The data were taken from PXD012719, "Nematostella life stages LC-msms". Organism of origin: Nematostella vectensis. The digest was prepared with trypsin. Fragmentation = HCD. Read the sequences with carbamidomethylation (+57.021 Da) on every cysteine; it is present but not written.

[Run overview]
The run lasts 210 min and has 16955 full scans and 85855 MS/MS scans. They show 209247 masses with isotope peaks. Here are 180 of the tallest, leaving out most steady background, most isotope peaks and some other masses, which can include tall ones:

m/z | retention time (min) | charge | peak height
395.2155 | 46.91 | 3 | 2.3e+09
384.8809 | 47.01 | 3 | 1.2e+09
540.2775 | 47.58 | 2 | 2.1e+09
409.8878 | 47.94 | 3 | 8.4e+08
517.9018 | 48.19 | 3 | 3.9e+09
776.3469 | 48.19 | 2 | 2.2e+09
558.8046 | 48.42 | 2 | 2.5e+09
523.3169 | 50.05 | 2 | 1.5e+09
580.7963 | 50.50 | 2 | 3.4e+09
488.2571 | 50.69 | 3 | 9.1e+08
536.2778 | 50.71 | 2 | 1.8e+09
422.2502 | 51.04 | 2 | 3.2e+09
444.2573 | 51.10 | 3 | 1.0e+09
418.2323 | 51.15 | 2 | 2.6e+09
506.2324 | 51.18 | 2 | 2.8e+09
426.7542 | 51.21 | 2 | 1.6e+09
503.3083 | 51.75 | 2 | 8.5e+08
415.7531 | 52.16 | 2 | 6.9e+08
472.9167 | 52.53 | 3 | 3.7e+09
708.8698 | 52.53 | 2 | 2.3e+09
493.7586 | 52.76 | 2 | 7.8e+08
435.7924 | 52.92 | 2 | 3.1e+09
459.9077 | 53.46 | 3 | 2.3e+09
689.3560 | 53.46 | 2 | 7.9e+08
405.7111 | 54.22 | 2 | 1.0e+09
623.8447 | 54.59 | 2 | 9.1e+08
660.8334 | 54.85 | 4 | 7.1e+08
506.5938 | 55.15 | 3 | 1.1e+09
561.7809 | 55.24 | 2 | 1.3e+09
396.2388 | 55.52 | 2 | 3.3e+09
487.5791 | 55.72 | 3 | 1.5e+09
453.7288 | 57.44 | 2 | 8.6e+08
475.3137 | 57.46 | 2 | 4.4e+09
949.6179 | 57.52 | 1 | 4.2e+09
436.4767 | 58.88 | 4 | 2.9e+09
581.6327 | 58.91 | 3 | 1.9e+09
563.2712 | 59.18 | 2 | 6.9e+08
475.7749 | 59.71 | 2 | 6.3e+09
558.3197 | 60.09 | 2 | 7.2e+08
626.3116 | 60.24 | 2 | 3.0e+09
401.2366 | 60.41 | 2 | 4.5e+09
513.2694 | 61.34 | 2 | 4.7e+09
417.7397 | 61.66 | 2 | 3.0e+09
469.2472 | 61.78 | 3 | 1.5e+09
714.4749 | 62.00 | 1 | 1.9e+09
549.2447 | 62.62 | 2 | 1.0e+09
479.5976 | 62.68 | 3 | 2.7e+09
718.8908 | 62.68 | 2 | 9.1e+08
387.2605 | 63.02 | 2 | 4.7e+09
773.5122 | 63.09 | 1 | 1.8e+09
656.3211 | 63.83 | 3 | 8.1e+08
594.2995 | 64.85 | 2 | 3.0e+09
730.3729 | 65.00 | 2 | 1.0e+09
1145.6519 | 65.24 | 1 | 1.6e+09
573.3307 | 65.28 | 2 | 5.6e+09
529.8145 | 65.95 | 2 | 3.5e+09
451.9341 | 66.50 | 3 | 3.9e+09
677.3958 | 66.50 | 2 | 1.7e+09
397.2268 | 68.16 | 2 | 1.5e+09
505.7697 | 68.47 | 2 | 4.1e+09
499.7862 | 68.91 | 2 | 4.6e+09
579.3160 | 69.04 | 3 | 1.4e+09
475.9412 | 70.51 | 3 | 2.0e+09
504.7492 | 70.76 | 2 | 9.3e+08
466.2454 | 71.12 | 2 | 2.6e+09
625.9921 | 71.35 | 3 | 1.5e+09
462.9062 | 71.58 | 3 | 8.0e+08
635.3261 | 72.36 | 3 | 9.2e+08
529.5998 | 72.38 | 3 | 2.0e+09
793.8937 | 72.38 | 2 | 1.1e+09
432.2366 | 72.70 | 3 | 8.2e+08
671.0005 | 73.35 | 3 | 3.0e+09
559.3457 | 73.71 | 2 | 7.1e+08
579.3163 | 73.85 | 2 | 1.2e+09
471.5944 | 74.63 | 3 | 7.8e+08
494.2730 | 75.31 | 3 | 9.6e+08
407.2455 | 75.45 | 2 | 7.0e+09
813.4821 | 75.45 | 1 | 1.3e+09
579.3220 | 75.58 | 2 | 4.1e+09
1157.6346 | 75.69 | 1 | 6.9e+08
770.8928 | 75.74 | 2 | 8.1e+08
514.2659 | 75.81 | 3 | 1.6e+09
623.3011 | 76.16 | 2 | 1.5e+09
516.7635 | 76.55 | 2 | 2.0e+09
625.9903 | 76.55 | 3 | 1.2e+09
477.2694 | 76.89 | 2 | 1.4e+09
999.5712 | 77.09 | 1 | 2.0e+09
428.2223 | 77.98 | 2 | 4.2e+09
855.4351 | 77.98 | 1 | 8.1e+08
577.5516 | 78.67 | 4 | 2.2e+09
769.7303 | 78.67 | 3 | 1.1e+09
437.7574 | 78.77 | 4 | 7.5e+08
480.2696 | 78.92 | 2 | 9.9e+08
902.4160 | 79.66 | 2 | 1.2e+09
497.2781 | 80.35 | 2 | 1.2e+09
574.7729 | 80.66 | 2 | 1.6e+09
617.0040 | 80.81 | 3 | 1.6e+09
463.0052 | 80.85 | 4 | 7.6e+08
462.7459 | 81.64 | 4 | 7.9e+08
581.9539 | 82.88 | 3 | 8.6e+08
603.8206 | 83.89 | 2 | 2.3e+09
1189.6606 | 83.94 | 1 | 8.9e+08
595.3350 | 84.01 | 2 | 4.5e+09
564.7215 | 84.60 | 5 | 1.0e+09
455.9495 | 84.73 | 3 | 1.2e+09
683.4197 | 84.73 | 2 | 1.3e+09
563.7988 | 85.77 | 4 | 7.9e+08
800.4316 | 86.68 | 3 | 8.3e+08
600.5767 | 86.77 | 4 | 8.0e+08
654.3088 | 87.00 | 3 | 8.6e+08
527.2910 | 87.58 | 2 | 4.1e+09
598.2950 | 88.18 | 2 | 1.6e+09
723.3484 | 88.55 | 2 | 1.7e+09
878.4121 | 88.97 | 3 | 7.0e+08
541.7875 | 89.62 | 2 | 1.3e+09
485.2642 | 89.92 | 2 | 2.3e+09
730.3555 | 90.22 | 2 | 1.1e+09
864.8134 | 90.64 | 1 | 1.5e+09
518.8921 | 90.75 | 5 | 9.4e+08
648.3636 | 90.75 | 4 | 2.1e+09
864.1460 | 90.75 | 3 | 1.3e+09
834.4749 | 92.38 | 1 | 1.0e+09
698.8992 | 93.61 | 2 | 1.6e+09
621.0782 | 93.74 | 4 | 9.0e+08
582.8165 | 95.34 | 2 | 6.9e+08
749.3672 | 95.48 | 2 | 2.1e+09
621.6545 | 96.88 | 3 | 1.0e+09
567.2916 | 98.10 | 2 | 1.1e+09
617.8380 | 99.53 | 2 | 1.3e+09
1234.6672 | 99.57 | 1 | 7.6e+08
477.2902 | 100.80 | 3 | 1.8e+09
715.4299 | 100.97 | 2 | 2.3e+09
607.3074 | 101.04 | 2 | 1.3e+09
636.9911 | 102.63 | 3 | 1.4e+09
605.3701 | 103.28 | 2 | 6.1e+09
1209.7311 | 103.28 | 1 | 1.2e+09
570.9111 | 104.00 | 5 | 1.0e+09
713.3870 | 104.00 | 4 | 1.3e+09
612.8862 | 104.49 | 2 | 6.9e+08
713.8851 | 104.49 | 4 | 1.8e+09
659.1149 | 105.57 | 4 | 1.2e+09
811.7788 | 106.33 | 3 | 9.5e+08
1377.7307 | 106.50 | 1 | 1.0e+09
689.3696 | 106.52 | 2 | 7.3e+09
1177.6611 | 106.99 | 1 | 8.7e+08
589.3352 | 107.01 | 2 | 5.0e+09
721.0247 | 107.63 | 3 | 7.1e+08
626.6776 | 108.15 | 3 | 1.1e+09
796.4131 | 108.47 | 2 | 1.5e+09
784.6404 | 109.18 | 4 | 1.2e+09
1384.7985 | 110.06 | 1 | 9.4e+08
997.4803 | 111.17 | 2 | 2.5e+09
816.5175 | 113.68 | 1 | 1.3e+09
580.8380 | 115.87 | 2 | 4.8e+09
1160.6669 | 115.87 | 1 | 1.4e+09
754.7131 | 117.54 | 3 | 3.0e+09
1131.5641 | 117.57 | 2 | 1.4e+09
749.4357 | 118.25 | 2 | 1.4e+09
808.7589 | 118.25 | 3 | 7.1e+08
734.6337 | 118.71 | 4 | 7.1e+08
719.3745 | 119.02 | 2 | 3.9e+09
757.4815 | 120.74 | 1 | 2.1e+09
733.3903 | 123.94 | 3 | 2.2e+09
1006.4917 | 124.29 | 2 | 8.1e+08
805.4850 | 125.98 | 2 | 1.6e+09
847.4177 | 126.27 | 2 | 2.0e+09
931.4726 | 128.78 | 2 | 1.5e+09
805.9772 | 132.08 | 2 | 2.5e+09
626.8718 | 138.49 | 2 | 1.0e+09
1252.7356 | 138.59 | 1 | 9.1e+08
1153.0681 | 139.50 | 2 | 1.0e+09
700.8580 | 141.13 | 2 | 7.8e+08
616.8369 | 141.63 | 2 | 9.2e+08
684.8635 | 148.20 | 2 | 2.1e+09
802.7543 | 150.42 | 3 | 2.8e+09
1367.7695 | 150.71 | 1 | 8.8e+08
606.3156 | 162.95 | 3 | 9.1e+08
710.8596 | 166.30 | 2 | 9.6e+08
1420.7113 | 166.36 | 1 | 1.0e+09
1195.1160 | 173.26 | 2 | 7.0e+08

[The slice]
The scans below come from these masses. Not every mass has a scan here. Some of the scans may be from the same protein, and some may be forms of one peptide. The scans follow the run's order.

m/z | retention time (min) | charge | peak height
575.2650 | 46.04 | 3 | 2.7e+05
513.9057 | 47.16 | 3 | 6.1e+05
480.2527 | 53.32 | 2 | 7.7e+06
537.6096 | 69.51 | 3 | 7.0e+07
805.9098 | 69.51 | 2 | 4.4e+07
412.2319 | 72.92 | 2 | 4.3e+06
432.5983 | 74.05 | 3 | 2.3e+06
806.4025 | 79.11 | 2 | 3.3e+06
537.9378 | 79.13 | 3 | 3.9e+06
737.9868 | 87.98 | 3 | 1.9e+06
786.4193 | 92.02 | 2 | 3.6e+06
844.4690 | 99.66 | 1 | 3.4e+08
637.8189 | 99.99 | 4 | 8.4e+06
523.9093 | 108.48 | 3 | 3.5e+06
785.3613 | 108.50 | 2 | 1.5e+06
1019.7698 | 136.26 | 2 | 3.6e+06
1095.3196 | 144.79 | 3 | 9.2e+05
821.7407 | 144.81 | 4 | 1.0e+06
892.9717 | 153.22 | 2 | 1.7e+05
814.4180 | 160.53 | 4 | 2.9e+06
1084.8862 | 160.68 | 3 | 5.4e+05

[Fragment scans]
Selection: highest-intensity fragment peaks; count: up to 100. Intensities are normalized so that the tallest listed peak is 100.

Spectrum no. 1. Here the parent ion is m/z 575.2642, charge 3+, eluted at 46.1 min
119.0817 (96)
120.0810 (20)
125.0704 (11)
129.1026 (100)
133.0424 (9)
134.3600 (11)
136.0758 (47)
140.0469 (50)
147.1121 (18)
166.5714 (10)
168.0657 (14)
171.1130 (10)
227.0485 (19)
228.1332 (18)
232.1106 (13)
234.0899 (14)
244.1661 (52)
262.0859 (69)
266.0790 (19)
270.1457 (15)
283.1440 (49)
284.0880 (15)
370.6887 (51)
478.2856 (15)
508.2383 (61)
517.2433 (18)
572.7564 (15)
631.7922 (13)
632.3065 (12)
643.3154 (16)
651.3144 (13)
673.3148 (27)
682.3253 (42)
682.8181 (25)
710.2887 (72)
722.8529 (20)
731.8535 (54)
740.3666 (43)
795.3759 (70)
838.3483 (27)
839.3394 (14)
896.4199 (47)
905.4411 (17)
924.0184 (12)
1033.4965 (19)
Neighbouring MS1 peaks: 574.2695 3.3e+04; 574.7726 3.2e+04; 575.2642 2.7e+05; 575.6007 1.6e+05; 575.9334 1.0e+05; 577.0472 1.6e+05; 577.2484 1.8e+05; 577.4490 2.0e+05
Assignment: TCVTTQHTGSYAQNR (0.99)
Fragment ions: 133.0424 = immonium C(cam), 136.0758 = immonium Y, 234.0899 = a2, 262.0859 = b2, 508.2383 = y9-18(2+), 517.2433 = y9(2+), 572.7564 = y10-17(2+), 631.7922 = y11(2+), 651.3144 = y5, 673.3148 = y12-18(2+), 682.3253 = y12(2+), 722.8529 = y13-18(2+), 731.8535 = y13(2+), 795.3759 = y7, 896.4199 = y8, 1033.4965 = y9

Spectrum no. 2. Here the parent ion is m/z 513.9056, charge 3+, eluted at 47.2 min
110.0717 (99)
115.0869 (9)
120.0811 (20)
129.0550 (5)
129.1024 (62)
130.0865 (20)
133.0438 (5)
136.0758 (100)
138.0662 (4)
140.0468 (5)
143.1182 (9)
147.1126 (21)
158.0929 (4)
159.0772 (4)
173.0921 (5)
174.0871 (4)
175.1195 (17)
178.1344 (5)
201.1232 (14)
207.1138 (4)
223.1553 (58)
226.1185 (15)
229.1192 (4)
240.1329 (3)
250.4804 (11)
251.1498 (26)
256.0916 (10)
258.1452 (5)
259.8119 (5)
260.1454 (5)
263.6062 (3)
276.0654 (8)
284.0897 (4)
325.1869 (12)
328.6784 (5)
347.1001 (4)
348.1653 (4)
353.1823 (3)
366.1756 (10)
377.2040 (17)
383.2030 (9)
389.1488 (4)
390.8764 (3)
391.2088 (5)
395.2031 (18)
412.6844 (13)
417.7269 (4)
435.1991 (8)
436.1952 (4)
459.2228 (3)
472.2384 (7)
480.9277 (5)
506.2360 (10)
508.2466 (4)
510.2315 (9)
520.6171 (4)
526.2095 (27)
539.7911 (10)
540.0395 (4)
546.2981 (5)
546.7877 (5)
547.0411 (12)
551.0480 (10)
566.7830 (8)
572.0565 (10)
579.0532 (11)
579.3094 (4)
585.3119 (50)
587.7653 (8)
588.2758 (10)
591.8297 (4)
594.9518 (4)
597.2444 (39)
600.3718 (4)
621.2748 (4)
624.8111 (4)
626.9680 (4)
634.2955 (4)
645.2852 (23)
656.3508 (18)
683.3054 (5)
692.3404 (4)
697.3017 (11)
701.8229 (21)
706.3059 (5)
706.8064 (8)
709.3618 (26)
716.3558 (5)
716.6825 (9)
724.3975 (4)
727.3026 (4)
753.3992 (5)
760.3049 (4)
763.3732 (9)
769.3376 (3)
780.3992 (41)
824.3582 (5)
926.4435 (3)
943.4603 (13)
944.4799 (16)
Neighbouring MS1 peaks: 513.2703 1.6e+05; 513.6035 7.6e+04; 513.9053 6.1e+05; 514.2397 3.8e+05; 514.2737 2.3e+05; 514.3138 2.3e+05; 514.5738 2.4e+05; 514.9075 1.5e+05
Assignment: HIDCAYAYRNEK (0.99)
Fragment ions: 110.0717 = immonium H, 129.1024 = y1-18, 130.0865 = y1-17, 133.0438 = immonium C(cam), 136.0758 = immonium Y, 147.1126 = y1, 201.1232 = internal-ID-28, 223.1553 = a2, 229.1192 = internal-ID, 251.1498 = b2, 258.1452 = y2-18, 263.6062 = b4(2+), 276.0654 = internal-DC, 347.1001 = internal-DCA, 348.1653 = b3-18, 366.1756 = b3, 389.1488 = internal-IDC, 391.2088 = internal-AYR, 472.2384 = y7(2+), 526.2095 = b4, 546.2981 = y4, 587.7653 = y9(2+), 597.2444 = b5, 645.2852 = y10(2+), 692.3404 = y5-17, 697.3017 = b11(2+), 701.8229 = y11(2+), 709.3618 = y5, 760.3049 = b6, 763.3732 = y6-17, 780.3992 = y6, 926.4435 = y7-17, 943.4603 = y7

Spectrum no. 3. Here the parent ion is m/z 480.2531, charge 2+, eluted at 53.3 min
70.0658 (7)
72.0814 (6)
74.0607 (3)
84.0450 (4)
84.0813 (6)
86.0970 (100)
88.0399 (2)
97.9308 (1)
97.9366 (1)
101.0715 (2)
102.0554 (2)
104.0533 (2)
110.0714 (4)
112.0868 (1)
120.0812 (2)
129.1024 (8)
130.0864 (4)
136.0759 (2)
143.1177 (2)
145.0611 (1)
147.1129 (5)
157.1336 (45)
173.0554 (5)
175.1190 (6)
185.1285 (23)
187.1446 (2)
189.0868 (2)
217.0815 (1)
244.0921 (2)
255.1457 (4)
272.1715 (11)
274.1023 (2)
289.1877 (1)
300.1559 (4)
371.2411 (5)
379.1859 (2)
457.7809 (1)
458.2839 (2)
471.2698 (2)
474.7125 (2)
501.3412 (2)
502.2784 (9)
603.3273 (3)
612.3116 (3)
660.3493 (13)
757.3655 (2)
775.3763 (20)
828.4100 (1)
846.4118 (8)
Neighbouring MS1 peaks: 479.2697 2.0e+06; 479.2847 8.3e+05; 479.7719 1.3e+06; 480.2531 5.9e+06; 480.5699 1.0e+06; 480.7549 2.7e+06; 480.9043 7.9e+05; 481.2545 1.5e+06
Assignment: LADGTMVPR (0.99)
Fragment ions: 70.0658 = immonium P, 72.0814 = immonium V, 74.0607 = immonium T, 86.0970 = immonium L/I, 88.0399 = immonium D, 104.0533 = immonium M, 112.0868 = immonium R-17, 145.0611 = internal-DG-28, 157.1336 = a2, 173.0554 = internal-DG, 175.1190 = y1, 185.1285 = b2, 244.0921 = internal-ADG, 255.1457 = y2-17, 272.1715 = y2, 274.1023 = internal-DGT, 300.1559 = b3, 371.2411 = y3, 379.1859 = y7-18(2+), 502.2784 = y4, 603.3273 = y5, 660.3493 = y6, 757.3655 = y7-18, 775.3763 = y7, 828.4100 = y8-18, 846.4118 = y8

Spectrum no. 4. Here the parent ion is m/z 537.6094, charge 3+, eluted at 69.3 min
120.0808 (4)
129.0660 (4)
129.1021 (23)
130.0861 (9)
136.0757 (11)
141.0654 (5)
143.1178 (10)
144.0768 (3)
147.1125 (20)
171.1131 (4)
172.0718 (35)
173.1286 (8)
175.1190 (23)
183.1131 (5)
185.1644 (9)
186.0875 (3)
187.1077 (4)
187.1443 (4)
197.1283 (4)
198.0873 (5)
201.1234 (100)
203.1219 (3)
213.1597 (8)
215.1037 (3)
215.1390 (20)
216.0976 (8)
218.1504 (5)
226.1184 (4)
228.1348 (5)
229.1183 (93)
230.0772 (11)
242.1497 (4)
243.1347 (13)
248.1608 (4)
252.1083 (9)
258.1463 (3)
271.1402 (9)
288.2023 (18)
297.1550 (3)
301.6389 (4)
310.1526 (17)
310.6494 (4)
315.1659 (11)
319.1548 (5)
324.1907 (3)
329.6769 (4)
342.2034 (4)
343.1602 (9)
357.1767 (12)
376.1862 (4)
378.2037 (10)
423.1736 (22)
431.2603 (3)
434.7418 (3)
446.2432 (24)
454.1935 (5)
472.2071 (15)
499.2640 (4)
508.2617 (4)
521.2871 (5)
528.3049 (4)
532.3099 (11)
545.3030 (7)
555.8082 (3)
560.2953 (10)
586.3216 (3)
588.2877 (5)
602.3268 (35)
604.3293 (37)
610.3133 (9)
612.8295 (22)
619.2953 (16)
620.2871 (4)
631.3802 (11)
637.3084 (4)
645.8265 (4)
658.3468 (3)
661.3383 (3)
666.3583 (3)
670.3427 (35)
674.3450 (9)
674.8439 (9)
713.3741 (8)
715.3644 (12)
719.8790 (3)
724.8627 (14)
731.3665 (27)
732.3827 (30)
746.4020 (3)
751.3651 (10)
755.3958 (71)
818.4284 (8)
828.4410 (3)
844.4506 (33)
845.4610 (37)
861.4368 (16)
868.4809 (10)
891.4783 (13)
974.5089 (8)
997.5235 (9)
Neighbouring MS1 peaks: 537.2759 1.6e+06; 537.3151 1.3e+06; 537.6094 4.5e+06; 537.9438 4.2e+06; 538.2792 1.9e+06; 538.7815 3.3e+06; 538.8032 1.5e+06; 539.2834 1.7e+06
Assignment: HNGNITLDDVTNVAK (0.99)
Fragment ions: 129.1021 = y1-18, 130.0861 = y1-17, 147.1125 = y1, 201.1234 = y2-17, 218.1504 = y2, 252.1083 = b2, 258.1463 = y5-17(2+), 297.1550 = internal-VTN-18, 310.1526 = b6-18(2+), 315.1659 = internal-VTN, 319.1548 = b6(2+), 423.1736 = b4, 431.2603 = y4, 532.3099 = y5, 586.3216 = y11-17(2+), 619.2953 = b6-18, 620.2871 = b6-17, 631.3802 = y6, 637.3084 = b6, 732.3827 = b7-18, 746.4020 = y7, 861.4368 = y8, 974.5089 = y9

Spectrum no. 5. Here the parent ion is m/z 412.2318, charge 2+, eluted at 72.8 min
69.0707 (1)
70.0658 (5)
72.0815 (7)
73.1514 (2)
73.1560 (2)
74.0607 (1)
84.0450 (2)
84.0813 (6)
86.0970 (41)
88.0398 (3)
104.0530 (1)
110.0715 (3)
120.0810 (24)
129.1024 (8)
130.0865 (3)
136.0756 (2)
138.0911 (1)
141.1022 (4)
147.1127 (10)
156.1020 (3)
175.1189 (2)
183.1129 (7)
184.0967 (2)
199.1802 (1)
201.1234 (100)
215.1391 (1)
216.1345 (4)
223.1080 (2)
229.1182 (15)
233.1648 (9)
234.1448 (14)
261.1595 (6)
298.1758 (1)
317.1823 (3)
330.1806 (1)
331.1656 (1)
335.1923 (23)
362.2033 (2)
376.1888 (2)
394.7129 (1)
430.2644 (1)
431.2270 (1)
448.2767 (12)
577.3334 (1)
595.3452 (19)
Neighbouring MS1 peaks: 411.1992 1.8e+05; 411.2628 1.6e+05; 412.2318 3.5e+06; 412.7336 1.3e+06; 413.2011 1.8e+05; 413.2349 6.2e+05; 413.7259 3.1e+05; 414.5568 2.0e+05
Assignment: DLFITSK (0.98)
Fragment ions: 74.0607 = immonium T, 84.0813 = immonium K-17, 86.0970 = immonium L/I, 88.0398 = a1, 120.0810 = immonium F, 129.1024 = y1-18, 130.0865 = y1-17, 147.1127 = y1, 201.1234 = a2, 215.1391 = internal-IT, 216.1345 = y2-18, 229.1182 = b2, 233.1648 = internal-LF-28, 234.1448 = y2, 261.1595 = internal-LF, 298.1758 = y5(2+), 317.1823 = y3-18, 335.1923 = y3, 376.1888 = b3, 430.2644 = y4-18, 448.2767 = y4, 577.3334 = y5-18, 595.3452 = y5

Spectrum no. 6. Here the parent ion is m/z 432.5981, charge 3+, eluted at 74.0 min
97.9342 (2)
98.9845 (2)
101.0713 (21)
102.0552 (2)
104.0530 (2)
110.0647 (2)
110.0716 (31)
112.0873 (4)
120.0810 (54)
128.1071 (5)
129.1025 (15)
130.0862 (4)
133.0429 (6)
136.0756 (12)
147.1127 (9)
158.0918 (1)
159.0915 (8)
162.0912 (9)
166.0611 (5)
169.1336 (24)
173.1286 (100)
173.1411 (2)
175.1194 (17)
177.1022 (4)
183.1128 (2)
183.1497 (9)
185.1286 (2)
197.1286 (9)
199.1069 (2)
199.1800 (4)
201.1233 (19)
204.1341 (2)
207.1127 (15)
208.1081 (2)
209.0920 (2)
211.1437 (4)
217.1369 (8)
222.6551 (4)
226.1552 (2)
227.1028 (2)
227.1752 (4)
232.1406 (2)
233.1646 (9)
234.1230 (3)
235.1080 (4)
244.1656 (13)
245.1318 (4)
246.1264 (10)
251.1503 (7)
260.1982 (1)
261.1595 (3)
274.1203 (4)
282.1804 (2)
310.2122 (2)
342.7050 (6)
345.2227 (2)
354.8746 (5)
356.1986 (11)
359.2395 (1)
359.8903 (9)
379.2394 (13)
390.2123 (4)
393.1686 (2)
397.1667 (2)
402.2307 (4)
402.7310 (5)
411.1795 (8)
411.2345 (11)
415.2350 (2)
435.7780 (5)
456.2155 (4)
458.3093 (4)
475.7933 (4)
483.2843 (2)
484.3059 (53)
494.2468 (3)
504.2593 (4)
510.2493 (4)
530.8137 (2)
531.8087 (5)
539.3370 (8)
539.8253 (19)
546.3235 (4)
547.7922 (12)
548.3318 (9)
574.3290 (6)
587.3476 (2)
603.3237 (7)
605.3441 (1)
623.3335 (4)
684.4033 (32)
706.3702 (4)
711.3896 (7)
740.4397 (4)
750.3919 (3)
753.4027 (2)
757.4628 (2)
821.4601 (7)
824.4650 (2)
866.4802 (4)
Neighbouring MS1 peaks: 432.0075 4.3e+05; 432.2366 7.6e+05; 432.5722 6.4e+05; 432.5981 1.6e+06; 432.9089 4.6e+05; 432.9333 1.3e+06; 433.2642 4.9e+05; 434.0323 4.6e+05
Assignment: SLQPIALELRR (0.99)
Fragment ions: 101.0713 = immonium Q, 102.0552 = immonium E, 112.0873 = immonium R-17, 158.0918 = y1-17, 173.1286 = a2, 175.1194 = y1, 183.1128 = b2-18, 201.1233 = b2, 222.6551 = y3(2+), 282.1804 = internal-PIA, 379.2394 = y6(2+), 435.7780 = y7(2+), 475.7933 = y8-17(2+), 484.3059 = y8(2+), 539.3370 = y9-18(2+), 539.8253 = y9-17(2+), 548.3318 = y9(2+), 740.4397 = y6-17, 757.4628 = y6

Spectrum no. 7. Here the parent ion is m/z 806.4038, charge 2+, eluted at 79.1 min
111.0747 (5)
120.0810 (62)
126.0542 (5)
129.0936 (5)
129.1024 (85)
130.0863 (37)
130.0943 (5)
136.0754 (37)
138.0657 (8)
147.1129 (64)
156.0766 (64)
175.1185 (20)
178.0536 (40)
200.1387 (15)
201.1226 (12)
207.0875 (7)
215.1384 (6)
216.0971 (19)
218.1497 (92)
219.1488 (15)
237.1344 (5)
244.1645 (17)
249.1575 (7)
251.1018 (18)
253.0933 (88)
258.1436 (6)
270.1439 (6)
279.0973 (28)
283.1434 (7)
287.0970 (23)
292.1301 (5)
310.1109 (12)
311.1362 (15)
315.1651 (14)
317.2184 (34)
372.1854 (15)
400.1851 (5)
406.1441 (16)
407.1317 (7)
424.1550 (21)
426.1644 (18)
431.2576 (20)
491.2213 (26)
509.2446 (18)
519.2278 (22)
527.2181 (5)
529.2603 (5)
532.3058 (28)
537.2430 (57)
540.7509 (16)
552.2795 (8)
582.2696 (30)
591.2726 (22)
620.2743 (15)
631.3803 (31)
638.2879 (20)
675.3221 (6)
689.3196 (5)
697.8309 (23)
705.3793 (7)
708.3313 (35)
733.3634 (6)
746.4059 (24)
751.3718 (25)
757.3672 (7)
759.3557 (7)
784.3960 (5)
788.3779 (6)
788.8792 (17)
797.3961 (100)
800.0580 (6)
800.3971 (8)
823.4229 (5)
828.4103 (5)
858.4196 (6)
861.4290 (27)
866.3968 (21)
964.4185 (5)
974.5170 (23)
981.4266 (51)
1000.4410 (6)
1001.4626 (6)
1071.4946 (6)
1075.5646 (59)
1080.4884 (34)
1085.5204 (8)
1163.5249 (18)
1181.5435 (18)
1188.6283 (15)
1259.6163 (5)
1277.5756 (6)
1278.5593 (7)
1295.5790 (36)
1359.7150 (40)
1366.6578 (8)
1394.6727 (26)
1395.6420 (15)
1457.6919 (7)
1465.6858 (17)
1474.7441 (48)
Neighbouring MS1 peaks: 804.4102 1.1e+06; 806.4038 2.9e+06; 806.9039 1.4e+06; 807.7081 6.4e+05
Against scan 4, this peptide measures about 0.99 Da heavier. The peaks in common include that scan's y1, y2, y4, y5, y6, y7, y8 and y9. Shifted by that mass: that scan's b2 to 253.0933, b4 to 424.1550, b6 to 638.2879.
Assignment: HN[Deamidated]GNITLDDVTNVAK (0.99)
Fragment ions: 129.1024 = y1-18, 130.0863 = y1-17, 147.1129 = y1, 200.1387 = y2-18, 201.1226 = y2-17, 215.1384 = internal-IT, 216.0971 = internal-TN, 218.1497 = y2, 253.0933 = b2, 287.0970 = internal-N[Deamidated]GN, 310.1109 = b3, 315.1651 = internal-VTN, 317.2184 = y3, 400.1851 = internal-N[Deamidated]GNI, 406.1441 = b4-18, 407.1317 = b4-17, 424.1550 = b4, 431.2576 = y4, 491.2213 = b9(2+), 509.2446 = a5, 519.2278 = b5-18, 532.3058 = y5, 537.2430 = b5, 540.7509 = b10(2+), 582.2696 = b11-18(2+), 591.2726 = b11(2+), 620.2743 = b6-18, 631.3803 = y6, 638.2879 = b6, 689.3196 = b13-17(2+), 697.8309 = b13(2+), 733.3634 = b14(2+), 746.4059 = y7, 751.3718 = b7, 797.3961 = prec-18(2+), 861.4290 = y8, 866.3968 = b8, 964.4185 = b9-17, 974.5170 = y9, 981.4266 = b9, 1075.5646 = y10, 1080.4884 = b10, 1163.5249 = b11-18, 1181.5435 = b11, 1188.6283 = y11, 1277.5756 = b12-18, 1278.5593 = b12-17, 1295.5790 = b12, 1359.7150 = y13, 1366.6578 = a13, 1394.6727 = b13, 1457.6919 = y14-17, 1465.6858 = b14, 1474.7441 = y14

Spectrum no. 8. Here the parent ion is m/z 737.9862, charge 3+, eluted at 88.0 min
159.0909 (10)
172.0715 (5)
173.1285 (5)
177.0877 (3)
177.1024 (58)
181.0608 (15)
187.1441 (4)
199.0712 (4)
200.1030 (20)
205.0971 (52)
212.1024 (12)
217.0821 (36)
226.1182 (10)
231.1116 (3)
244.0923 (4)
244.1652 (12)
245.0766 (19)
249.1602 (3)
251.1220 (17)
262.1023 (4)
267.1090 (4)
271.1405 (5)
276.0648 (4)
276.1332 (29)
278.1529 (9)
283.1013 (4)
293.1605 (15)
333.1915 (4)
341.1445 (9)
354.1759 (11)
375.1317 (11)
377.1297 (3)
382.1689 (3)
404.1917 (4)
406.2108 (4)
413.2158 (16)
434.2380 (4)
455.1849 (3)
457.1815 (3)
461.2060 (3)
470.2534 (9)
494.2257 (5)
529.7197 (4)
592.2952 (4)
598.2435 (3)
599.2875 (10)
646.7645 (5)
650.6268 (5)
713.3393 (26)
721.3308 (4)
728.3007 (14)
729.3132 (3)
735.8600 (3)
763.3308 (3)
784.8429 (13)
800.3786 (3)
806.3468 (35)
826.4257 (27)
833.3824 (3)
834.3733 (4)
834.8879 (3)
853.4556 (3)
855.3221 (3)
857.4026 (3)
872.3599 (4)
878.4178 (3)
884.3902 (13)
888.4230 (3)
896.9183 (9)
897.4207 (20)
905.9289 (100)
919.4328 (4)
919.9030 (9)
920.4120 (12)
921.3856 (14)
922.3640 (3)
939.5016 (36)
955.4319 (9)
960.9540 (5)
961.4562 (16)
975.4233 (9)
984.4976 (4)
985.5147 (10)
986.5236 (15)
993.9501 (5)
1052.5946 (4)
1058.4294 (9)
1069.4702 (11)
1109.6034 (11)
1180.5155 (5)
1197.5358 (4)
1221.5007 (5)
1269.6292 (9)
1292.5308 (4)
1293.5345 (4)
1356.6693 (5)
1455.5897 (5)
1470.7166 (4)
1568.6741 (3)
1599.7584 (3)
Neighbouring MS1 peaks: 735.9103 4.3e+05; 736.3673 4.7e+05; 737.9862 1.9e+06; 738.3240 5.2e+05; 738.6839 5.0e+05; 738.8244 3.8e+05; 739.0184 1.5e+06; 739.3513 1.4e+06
Assignment: DEQGNVLYAYHDPCDTWK via the M+1 peak (0.98)
Fragment ions: 159.0909 = immonium W, 217.0821 = a2, 245.0766 = b2, 271.1405 = internal-GNV, 333.1915 = y2, 434.2380 = y3, 529.7197 = y8(2+), 646.7645 = y10(2+), 728.3007 = y11(2+), 784.8429 = y12(2+), 806.3468 = y6, 834.3733 = y13(2+), 919.9030 = y15(2+), 920.4120 = y15(2+) M+1, 921.3856 = y7, 975.4233 = y16-17(2+), 1058.4294 = y8, 1221.5007 = y9, 1292.5308 = y10, 1293.5345 = y10 M+1, 1455.5897 = y11, 1568.6741 = y12

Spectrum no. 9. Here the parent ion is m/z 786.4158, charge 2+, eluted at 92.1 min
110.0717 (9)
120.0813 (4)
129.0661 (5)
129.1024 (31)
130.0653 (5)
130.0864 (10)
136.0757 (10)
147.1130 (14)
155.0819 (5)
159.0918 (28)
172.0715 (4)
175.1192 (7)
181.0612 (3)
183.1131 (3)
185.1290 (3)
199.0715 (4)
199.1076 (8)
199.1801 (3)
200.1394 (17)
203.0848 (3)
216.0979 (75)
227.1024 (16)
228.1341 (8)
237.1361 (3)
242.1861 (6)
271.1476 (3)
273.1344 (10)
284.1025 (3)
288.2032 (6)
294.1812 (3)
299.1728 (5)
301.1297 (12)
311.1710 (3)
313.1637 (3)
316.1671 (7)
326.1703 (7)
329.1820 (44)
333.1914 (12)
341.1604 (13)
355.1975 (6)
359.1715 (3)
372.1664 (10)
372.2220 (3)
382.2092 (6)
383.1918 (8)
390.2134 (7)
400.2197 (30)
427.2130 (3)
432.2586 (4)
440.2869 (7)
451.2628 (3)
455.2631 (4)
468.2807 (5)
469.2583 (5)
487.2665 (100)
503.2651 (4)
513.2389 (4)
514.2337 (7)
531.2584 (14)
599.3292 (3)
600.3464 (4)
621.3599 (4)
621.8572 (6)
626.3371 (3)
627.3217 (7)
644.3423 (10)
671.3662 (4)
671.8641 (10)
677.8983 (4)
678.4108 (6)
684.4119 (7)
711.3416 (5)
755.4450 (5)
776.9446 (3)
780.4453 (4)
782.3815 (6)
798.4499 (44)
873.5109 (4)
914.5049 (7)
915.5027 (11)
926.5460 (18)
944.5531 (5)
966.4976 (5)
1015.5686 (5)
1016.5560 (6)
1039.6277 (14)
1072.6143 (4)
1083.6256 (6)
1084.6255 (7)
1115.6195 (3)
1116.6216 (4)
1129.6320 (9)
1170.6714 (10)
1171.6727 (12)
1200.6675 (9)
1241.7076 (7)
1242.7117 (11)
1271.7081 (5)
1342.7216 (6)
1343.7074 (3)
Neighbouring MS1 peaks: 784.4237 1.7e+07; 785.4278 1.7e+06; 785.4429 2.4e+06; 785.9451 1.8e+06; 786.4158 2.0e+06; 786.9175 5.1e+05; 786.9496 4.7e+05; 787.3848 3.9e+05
Assignment: NWAAGGAASGALIGISR (0.90)
Fragment ions: 159.0918 = immonium W, 175.1192 = y1, 273.1344 = a2, 284.1025 = b2-17, 301.1297 = b2, 372.1664 = b3, 432.2586 = y4, 873.5109 = y9, 926.5460 = y10-18, 944.5531 = y10, 1072.6143 = y12, 1129.6320 = y13, 1200.6675 = y14, 1271.7081 = y15

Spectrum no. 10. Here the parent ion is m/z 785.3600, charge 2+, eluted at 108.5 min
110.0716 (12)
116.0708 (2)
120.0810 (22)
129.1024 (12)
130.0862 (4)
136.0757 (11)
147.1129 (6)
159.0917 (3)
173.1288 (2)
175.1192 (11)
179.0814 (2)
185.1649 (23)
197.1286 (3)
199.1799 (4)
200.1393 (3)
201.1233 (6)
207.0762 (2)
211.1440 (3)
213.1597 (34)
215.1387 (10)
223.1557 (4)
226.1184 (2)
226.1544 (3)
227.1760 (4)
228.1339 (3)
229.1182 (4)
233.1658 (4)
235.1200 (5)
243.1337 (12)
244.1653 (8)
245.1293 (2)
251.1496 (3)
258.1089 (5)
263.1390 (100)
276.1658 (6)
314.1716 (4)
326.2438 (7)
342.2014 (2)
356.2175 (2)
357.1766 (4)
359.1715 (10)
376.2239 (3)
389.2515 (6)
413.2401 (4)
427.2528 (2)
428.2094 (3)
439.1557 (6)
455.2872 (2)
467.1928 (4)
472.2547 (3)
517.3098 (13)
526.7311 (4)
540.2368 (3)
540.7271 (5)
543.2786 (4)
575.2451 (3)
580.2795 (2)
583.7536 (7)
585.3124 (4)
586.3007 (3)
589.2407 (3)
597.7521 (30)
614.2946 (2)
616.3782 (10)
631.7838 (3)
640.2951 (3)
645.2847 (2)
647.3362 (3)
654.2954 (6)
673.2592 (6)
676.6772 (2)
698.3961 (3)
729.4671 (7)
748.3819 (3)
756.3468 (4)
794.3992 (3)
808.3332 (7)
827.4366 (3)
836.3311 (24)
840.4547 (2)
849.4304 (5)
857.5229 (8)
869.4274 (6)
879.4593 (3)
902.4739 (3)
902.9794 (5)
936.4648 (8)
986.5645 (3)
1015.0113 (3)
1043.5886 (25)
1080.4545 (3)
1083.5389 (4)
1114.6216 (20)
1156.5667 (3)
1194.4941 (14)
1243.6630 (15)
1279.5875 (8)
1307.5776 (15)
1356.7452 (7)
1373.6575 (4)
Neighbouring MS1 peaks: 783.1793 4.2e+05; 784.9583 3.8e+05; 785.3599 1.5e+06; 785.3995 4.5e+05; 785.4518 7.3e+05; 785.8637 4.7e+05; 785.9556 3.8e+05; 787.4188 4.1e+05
Assignment: DGEHPHYPFNIPF (0.99)
Fragment ions: 110.0716 = immonium H, 120.0810 = immonium F, 136.0757 = immonium Y, 245.1293 = y2-18, 263.1390 = y2, 359.1715 = internal-PFN, 376.2239 = y3, 439.1557 = b4, 467.1928 = b8(2+), 472.2547 = y4-18, 540.7271 = b9(2+), 589.2407 = b10-17(2+), 597.7521 = b10(2+), 645.2847 = b11-18(2+), 654.2954 = b11(2+), 673.2592 = b6, 756.3468 = internal-PHYPFN, 808.3332 = a7, 836.3311 = b7, 1080.4545 = b9, 1194.4941 = b10, 1279.5875 = a11, 1307.5776 = b11
Likely co-fragmented peptide: VLLEAGEQLVQLTR (2+, m/z 784.95): 175.1192 = y1, 213.1597 = b2, 276.1658 = y2, 326.2438 = b3, 389.2515 = y3, 455.2872 = b4, 517.3098 = y4, 616.3782 = y5, 857.5229 = y7, 986.5645 = y8, 1043.5886 = y9, 1114.6216 = y10, 1243.6630 = y11, 1356.7452 = y12

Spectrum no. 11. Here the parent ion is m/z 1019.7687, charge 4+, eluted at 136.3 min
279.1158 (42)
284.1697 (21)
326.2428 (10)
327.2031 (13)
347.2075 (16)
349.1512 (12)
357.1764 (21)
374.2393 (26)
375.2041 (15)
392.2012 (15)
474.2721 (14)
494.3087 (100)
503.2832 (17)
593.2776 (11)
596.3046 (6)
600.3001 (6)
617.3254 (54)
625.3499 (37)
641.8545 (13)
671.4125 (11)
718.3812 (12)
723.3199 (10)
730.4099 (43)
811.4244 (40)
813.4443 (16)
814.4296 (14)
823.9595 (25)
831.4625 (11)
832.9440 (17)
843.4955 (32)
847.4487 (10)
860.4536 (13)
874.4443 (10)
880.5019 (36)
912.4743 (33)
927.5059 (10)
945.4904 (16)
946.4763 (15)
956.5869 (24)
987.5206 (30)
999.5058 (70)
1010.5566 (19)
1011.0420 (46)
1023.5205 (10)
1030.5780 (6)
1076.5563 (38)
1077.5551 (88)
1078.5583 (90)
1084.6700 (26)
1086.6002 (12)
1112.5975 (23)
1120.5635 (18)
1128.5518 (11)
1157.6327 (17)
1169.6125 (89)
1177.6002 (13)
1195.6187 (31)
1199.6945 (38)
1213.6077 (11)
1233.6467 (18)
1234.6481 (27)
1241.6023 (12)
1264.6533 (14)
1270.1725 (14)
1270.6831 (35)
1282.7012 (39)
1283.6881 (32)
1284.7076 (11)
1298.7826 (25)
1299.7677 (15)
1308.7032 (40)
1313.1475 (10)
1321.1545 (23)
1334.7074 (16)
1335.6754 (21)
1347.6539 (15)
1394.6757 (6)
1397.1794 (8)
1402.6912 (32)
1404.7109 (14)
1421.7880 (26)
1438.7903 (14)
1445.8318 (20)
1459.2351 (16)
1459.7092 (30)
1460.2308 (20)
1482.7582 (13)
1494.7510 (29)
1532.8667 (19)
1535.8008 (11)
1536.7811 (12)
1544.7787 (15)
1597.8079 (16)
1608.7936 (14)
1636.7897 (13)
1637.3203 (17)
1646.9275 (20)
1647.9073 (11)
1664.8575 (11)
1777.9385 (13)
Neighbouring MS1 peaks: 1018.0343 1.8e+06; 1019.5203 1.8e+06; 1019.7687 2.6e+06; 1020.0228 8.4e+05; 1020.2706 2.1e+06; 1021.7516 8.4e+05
Assignment: IVIGGFSQGGAVALYNTWSTQHNYAGVIGLSTWMPLHK via the M+2 peak (0.60); else IVIGGFSQGGAVALYN[Deamidated]TWSTQHNYAGVIGLSTWMPLHK via the M+1 peak (0.35)
Fragment ions (top candidate): 284.1697 = y2, 326.2428 = b3, 327.2031 = internal-VIGG, 349.1512 = internal-NYA, 375.2041 = internal-IGGF, 494.3087 = y4, 596.3046 = y16(3+), 625.3499 = y5, 641.8545 = y11(2+), 718.3812 = y19(3+), 811.4244 = y6, 912.4743 = y7, 987.5206 = b11, 999.5058 = y8, 1086.6002 = b12, 1112.5975 = y9, 1120.5635 = y20(2+), 1157.6327 = b13, 1169.6125 = y10, 1213.6077 = y21(2+), 1282.7012 = y11, 1321.1545 = y23(2+), 1402.6912 = y24(2+), 1421.7880 = y13-17, 1438.7903 = y13, 1459.2351 = y25(2+), 1494.7510 = y26(2+), 1636.7897 = y30(2+)

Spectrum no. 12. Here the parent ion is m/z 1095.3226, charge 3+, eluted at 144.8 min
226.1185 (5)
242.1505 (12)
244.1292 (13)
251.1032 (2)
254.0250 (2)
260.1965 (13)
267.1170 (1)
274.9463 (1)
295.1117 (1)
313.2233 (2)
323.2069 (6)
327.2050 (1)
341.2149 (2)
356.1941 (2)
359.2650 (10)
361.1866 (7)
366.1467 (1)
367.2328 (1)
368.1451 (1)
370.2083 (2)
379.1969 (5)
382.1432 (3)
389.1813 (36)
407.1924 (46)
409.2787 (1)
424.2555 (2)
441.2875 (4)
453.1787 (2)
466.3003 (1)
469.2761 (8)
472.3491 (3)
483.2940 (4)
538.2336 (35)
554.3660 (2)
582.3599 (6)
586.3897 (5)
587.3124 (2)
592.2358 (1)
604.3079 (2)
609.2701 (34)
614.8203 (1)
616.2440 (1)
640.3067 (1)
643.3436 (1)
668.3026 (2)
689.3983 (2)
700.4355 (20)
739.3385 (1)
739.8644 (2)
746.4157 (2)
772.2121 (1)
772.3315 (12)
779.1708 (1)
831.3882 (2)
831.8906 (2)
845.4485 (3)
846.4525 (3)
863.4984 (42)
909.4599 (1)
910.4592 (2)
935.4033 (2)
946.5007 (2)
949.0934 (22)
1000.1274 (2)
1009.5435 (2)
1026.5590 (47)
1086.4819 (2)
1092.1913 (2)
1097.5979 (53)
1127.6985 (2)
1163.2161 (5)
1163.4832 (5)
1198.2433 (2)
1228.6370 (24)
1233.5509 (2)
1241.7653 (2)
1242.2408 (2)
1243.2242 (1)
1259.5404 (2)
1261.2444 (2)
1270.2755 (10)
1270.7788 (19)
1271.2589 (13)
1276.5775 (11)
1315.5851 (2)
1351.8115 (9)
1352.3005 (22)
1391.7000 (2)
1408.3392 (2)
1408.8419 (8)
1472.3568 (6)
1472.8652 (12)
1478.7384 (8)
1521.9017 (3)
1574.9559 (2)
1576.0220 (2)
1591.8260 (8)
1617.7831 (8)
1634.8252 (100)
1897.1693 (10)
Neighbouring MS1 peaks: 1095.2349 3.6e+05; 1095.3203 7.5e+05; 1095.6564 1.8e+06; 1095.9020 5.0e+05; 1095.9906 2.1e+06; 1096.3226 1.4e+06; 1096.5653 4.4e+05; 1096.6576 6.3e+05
Assignment: GAIVGALYGSAAAALTPPKPAPTPLILQALTIVK (0.90)
Fragment ions: 242.1505 = b3, 313.2233 = a4, 323.2069 = b4-18, 341.2149 = b4, 359.2650 = y3, 469.2761 = b6, 554.3660 = a7, 582.3599 = b7, 949.0934 = y18(2+), 1198.2433 = y24(2+), 1241.7653 = y25(2+), 1261.2444 = y26-18(2+), 1270.2755 = y26(2+), 1270.7788 = y26(2+) M+1, 1351.8115 = y27(2+), 1408.3392 = y28(2+), 1472.3568 = y30(2+), 1472.8652 = y30(2+) M+1, 1521.9017 = y31(2+), 1897.1693 = y18

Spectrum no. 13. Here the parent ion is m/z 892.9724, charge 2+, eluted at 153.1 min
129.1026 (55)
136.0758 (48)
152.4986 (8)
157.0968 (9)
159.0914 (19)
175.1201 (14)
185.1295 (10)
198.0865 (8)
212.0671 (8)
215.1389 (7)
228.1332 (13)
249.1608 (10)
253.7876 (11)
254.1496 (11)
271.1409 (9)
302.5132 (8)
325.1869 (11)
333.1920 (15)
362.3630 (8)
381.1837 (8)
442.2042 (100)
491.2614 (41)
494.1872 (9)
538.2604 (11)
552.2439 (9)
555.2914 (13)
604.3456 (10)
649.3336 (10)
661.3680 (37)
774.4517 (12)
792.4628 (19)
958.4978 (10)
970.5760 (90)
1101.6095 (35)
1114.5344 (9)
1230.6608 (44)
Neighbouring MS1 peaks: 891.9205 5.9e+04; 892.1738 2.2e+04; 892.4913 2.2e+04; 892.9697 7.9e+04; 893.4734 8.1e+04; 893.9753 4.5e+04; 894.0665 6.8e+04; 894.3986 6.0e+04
Assignment: [Carbamyl]-LNNGLEMPVLGLGTWK (0.80)
Fragment ions: 129.1026 = a1, 157.0968 = b1, 159.0914 = immonium W, 228.1332 = internal-GLG, 271.1409 = b2, 333.1920 = y2, 442.2042 = b4, 491.2614 = y4, 538.2604 = b5-17, 555.2914 = b5, 604.3456 = y5, 661.3680 = y6, 774.4517 = y7, 970.5760 = y9, 1101.6095 = y10, 1230.6608 = y11

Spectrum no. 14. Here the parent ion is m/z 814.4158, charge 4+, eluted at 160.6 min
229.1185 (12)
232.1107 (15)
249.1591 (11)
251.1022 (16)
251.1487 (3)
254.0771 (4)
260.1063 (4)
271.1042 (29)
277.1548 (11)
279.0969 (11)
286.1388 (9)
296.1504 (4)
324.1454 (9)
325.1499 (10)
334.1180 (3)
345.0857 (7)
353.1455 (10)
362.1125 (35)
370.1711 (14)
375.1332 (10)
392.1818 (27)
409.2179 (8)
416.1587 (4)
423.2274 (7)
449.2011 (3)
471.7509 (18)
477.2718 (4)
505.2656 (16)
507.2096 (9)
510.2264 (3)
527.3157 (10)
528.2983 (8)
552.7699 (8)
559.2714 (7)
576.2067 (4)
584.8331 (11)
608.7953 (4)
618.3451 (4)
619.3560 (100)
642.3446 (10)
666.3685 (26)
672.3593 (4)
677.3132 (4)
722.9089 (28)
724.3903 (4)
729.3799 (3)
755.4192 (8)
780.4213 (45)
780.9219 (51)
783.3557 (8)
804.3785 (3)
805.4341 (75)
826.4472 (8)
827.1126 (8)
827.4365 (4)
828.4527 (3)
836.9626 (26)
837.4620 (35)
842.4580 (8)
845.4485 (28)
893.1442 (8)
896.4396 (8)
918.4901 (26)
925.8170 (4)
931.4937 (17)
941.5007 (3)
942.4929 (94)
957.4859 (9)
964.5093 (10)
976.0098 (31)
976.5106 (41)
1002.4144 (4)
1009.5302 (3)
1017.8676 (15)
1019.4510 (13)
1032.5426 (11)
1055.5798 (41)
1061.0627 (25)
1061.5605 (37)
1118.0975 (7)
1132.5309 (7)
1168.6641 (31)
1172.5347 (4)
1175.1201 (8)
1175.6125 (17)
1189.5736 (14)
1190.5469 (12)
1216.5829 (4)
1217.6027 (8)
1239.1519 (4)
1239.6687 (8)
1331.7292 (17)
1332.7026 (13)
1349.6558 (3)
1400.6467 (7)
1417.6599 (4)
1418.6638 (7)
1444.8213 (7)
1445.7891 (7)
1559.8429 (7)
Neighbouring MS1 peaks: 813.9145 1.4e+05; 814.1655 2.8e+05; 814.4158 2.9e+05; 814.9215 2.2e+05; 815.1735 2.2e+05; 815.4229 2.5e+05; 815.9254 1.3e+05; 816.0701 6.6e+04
Assignment: SNCVDSLKDLGLDYLDLYLIHWPLSFR via the M+2 peak (0.99)
Fragment ions: 229.1185 = internal-DL, 232.1107 = internal-CV-28, 249.1591 = internal-YL-28, 251.1022 = internal-DY-28, 251.1487 = internal-IH, 260.1063 = internal-CV, 277.1548 = internal-YL, 279.0969 = internal-DY, 286.1388 = internal-DLG, 296.1504 = internal-HW-28, 324.1454 = internal-HW, 334.1180 = a3, 345.0857 = b3-17, 362.1125 = b3, 375.1332 = internal-CVD, 392.1818 = internal-LDY, 409.2179 = y3, 449.2011 = internal-GLDY, 471.7509 = y7(2+), 505.2656 = internal-LDYL, 507.2096 = internal-DYLD, 510.2264 = b9(2+), 528.2983 = y8(2+), 576.2067 = b5, 584.8331 = y9(2+), 619.3560 = y5, 666.3685 = y10(2+), 722.9089 = y11(2+), 780.4213 = y12(2+), 780.9219 = y12(2+) M+1, 805.4341 = y6, 826.4472 = y20(3+), 828.4527 = y13-17(2+), 836.9626 = y13(2+), 837.4620 = y13(2+) M+1, 893.1442 = y22(3+), 918.4901 = y14(2+), 931.4937 = y23(3+), 942.4929 = y7, 964.5093 = y24(3+), 976.0098 = y15(2+), 976.5106 = y15(2+) M+1, 1002.4144 = b9-17, 1017.8676 = y25(3+), 1019.4510 = b9, 1032.5426 = y16(2+), 1055.5798 = y8, 1061.0627 = y17(2+), 1061.5605 = y17(2+) M+1, 1132.5309 = b10, 1168.6641 = y9, 1172.5347 = b11-17, 1175.1201 = y19(2+), 1175.6125 = y19(2+) M+1, 1239.1519 = y20(2+), 1331.7292 = y10, 1400.6467 = b13-17, 1417.6599 = b13, 1418.6638 = b13 M+1, 1444.8213 = y11, 1559.8429 = y12

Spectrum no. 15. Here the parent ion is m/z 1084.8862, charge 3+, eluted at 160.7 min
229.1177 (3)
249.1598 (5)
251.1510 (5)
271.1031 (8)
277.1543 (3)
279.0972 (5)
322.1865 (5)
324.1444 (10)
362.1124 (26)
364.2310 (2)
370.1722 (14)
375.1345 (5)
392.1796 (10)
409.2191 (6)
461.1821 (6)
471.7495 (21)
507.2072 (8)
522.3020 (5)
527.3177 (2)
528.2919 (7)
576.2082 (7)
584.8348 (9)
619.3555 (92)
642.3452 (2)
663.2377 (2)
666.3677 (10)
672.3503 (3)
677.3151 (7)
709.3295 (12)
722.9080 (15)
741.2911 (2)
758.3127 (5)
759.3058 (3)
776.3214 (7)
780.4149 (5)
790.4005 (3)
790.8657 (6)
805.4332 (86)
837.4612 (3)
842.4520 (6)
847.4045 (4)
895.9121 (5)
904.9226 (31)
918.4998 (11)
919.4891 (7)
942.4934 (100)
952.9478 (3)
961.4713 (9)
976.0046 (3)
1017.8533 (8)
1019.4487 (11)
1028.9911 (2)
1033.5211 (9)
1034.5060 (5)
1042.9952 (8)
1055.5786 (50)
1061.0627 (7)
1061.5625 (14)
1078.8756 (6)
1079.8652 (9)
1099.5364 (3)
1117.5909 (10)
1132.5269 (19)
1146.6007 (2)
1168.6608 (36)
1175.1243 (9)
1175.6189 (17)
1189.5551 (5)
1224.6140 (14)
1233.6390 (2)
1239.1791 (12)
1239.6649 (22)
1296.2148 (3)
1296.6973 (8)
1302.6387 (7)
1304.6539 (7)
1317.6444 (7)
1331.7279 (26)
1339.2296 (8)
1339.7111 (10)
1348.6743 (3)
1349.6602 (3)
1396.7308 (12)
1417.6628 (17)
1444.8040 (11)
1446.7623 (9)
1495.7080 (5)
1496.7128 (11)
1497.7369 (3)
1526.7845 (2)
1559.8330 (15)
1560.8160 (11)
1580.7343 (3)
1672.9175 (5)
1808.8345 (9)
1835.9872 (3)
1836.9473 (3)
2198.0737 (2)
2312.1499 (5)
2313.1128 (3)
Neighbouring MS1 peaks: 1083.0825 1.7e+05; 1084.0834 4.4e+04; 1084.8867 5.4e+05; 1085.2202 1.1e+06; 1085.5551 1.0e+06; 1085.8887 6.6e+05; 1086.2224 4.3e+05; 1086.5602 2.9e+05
Assignment: SNCVDSLKDLGLDYLDLYLIHWPLSFR (0.99)
Fragment ions: 229.1177 = internal-DL, 249.1598 = internal-YL-28, 251.1510 = internal-IH, 277.1543 = internal-YL, 279.0972 = internal-DY, 322.1865 = y2, 324.1444 = internal-HW, 362.1124 = b3, 364.2310 = internal-LIH, 375.1345 = internal-CVD, 392.1796 = internal-LDY, 409.2191 = y3, 461.1821 = b4, 471.7495 = y7(2+), 507.2072 = internal-DYLD, 522.3020 = y4, 528.2919 = y8(2+), 576.2082 = b5, 584.8348 = y9(2+), 619.3555 = y5, 663.2377 = b6, 666.3677 = y10(2+), 709.3295 = b13(2+), 722.9080 = y11(2+), 758.3127 = b7-18, 759.3058 = b7-17, 776.3214 = b7, 780.4149 = y12(2+), 790.8657 = b14(2+), 805.4332 = y6, 847.4045 = b15(2+), 895.9121 = b16-18(2+), 904.9226 = b16(2+), 918.4998 = y14(2+), 942.4934 = y7, 952.9478 = b17-17(2+), 961.4713 = b17(2+), 976.0046 = y15(2+), 1017.8533 = y25(3+), 1019.4487 = b9, 1042.9952 = b18(2+), 1055.5786 = y8, 1061.0627 = y17(2+), 1061.5625 = y17(2+) M+1, 1078.8756 = prec-18(3+), 1099.5364 = b19(2+), 1117.5909 = y18(2+), 1132.5269 = b10, 1168.6608 = y9, 1175.1243 = y19(2+), 1175.6189 = y19(2+) M+1, 1189.5551 = b11, 1224.6140 = b21(2+), 1239.1791 = y20(2+), 1302.6387 = b12, 1317.6444 = b22(2+), 1331.7279 = y10, 1339.2296 = y22(2+), 1396.7308 = y23(2+), 1417.6628 = b13, 1444.8040 = y11, 1559.8330 = y12, 1580.7343 = b14, 1672.9175 = y13, 1808.8345 = b16, 1835.9872 = y14, 2198.0737 = b19

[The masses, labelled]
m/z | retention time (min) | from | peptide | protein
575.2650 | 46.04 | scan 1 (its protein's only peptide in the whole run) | TCVTTQHTGSYAQNR | BTB domain-containing protein (A7S7X7) (rests on one peptide)
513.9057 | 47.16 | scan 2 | HIDCAYAYRNEK | NADP-dependent oxidoreductase domain-containing protein (A7RTW5)
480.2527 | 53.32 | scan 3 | LADGTMVPR | NADP-dependent oxidoreductase domain-containing protein (A7RTW5)
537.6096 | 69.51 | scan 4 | HNGNITLDDVTNVAK | Large ribosomal subunit protein uL11 (A7REW3)
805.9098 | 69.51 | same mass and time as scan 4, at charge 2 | HNGNITLDDVTNVAK | Large ribosomal subunit protein uL11 (A7REW3)
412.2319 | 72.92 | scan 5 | DLFITSK | NADP-dependent oxidoreductase domain-containing protein (A7RTW5)
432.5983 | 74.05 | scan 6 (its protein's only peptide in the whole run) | SLQPIALELRR | Uncharacterized protein (A7T5R5) (rests on one peptide)
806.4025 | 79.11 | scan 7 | HN[Deamidated]GNITLDDVTNVAK | Large ribosomal subunit protein uL11 (A7REW3)
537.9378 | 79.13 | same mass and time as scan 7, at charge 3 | HN[Deamidated]GNITLDDVTNVAK | Large ribosomal subunit protein uL11 (A7REW3)
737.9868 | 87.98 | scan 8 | DEQGNVLYAYHDPCDTWK via the M+1 peak | NADP-dependent oxidoreductase domain-containing protein (A7RTW5)
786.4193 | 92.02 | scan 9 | NWAAGGAASGALIGISR | NADH dehydrogenase [ubiquinone] 1 alpha subcomplex subunit 11 (A7SS25)
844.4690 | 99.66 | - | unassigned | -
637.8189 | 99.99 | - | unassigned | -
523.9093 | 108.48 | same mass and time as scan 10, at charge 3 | DGEHPHYPFNIPF | NADP-dependent oxidoreductase domain-containing protein (A7RTW5)
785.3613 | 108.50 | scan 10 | DGEHPHYPFNIPF | NADP-dependent oxidoreductase domain-containing protein (A7RTW5)
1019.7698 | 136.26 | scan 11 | IVIGGFSQGGAVALYNTWSTQHNYAGVIGLSTWMPLHK via the M+2 peak (uncertain) | palmitoyl-protein hydrolase (A7SM87)
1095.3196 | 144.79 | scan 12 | GAIVGALYGSAAAALTPPKPAPTPLILQALTIVK | NADH dehydrogenase [ubiquinone] 1 alpha subcomplex subunit 11 (A7SS25)
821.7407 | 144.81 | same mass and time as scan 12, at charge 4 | GAIVGALYGSAAAALTPPKPAPTPLILQALTIVK | NADH dehydrogenase [ubiquinone] 1 alpha subcomplex subunit 11 (A7SS25)
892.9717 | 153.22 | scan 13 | [Carbamyl]-LNNGLEMPVLGLGTWK (uncertain) | NADP-dependent oxidoreductase domain-containing protein (A7RTW5), if the peptide is right
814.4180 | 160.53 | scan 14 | SNCVDSLKDLGLDYLDLYLIHWPLSFR via the M+2 peak | NADP-dependent oxidoreductase domain-containing protein (A7RTW5)
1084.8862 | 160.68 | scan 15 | SNCVDSLKDLGLDYLDLYLIHWPLSFR | NADP-dependent oxidoreductase domain-containing protein (A7RTW5)

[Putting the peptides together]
- Scans 2, 3, 5, 8, 10, 14 and 15: 6 peptides of NADP-dependent oxidoreductase domain-containing protein (NEMVEDRAFT_v1g181888, A7RTW5). These scans cover residues 41-52, 70-76, 89-115, 124-141 and 301-322 of its 322 residues. Scan 13 may belong here too.
- Scans 9 and 12: 2 peptides of NADH dehydrogenase [ubiquinone] 1 alpha subcomplex subunit 11 (NEMVEDRAFT_v1g247045, A7SS25). These scans cover residues 28-61 and 92-108 of its 145 residues.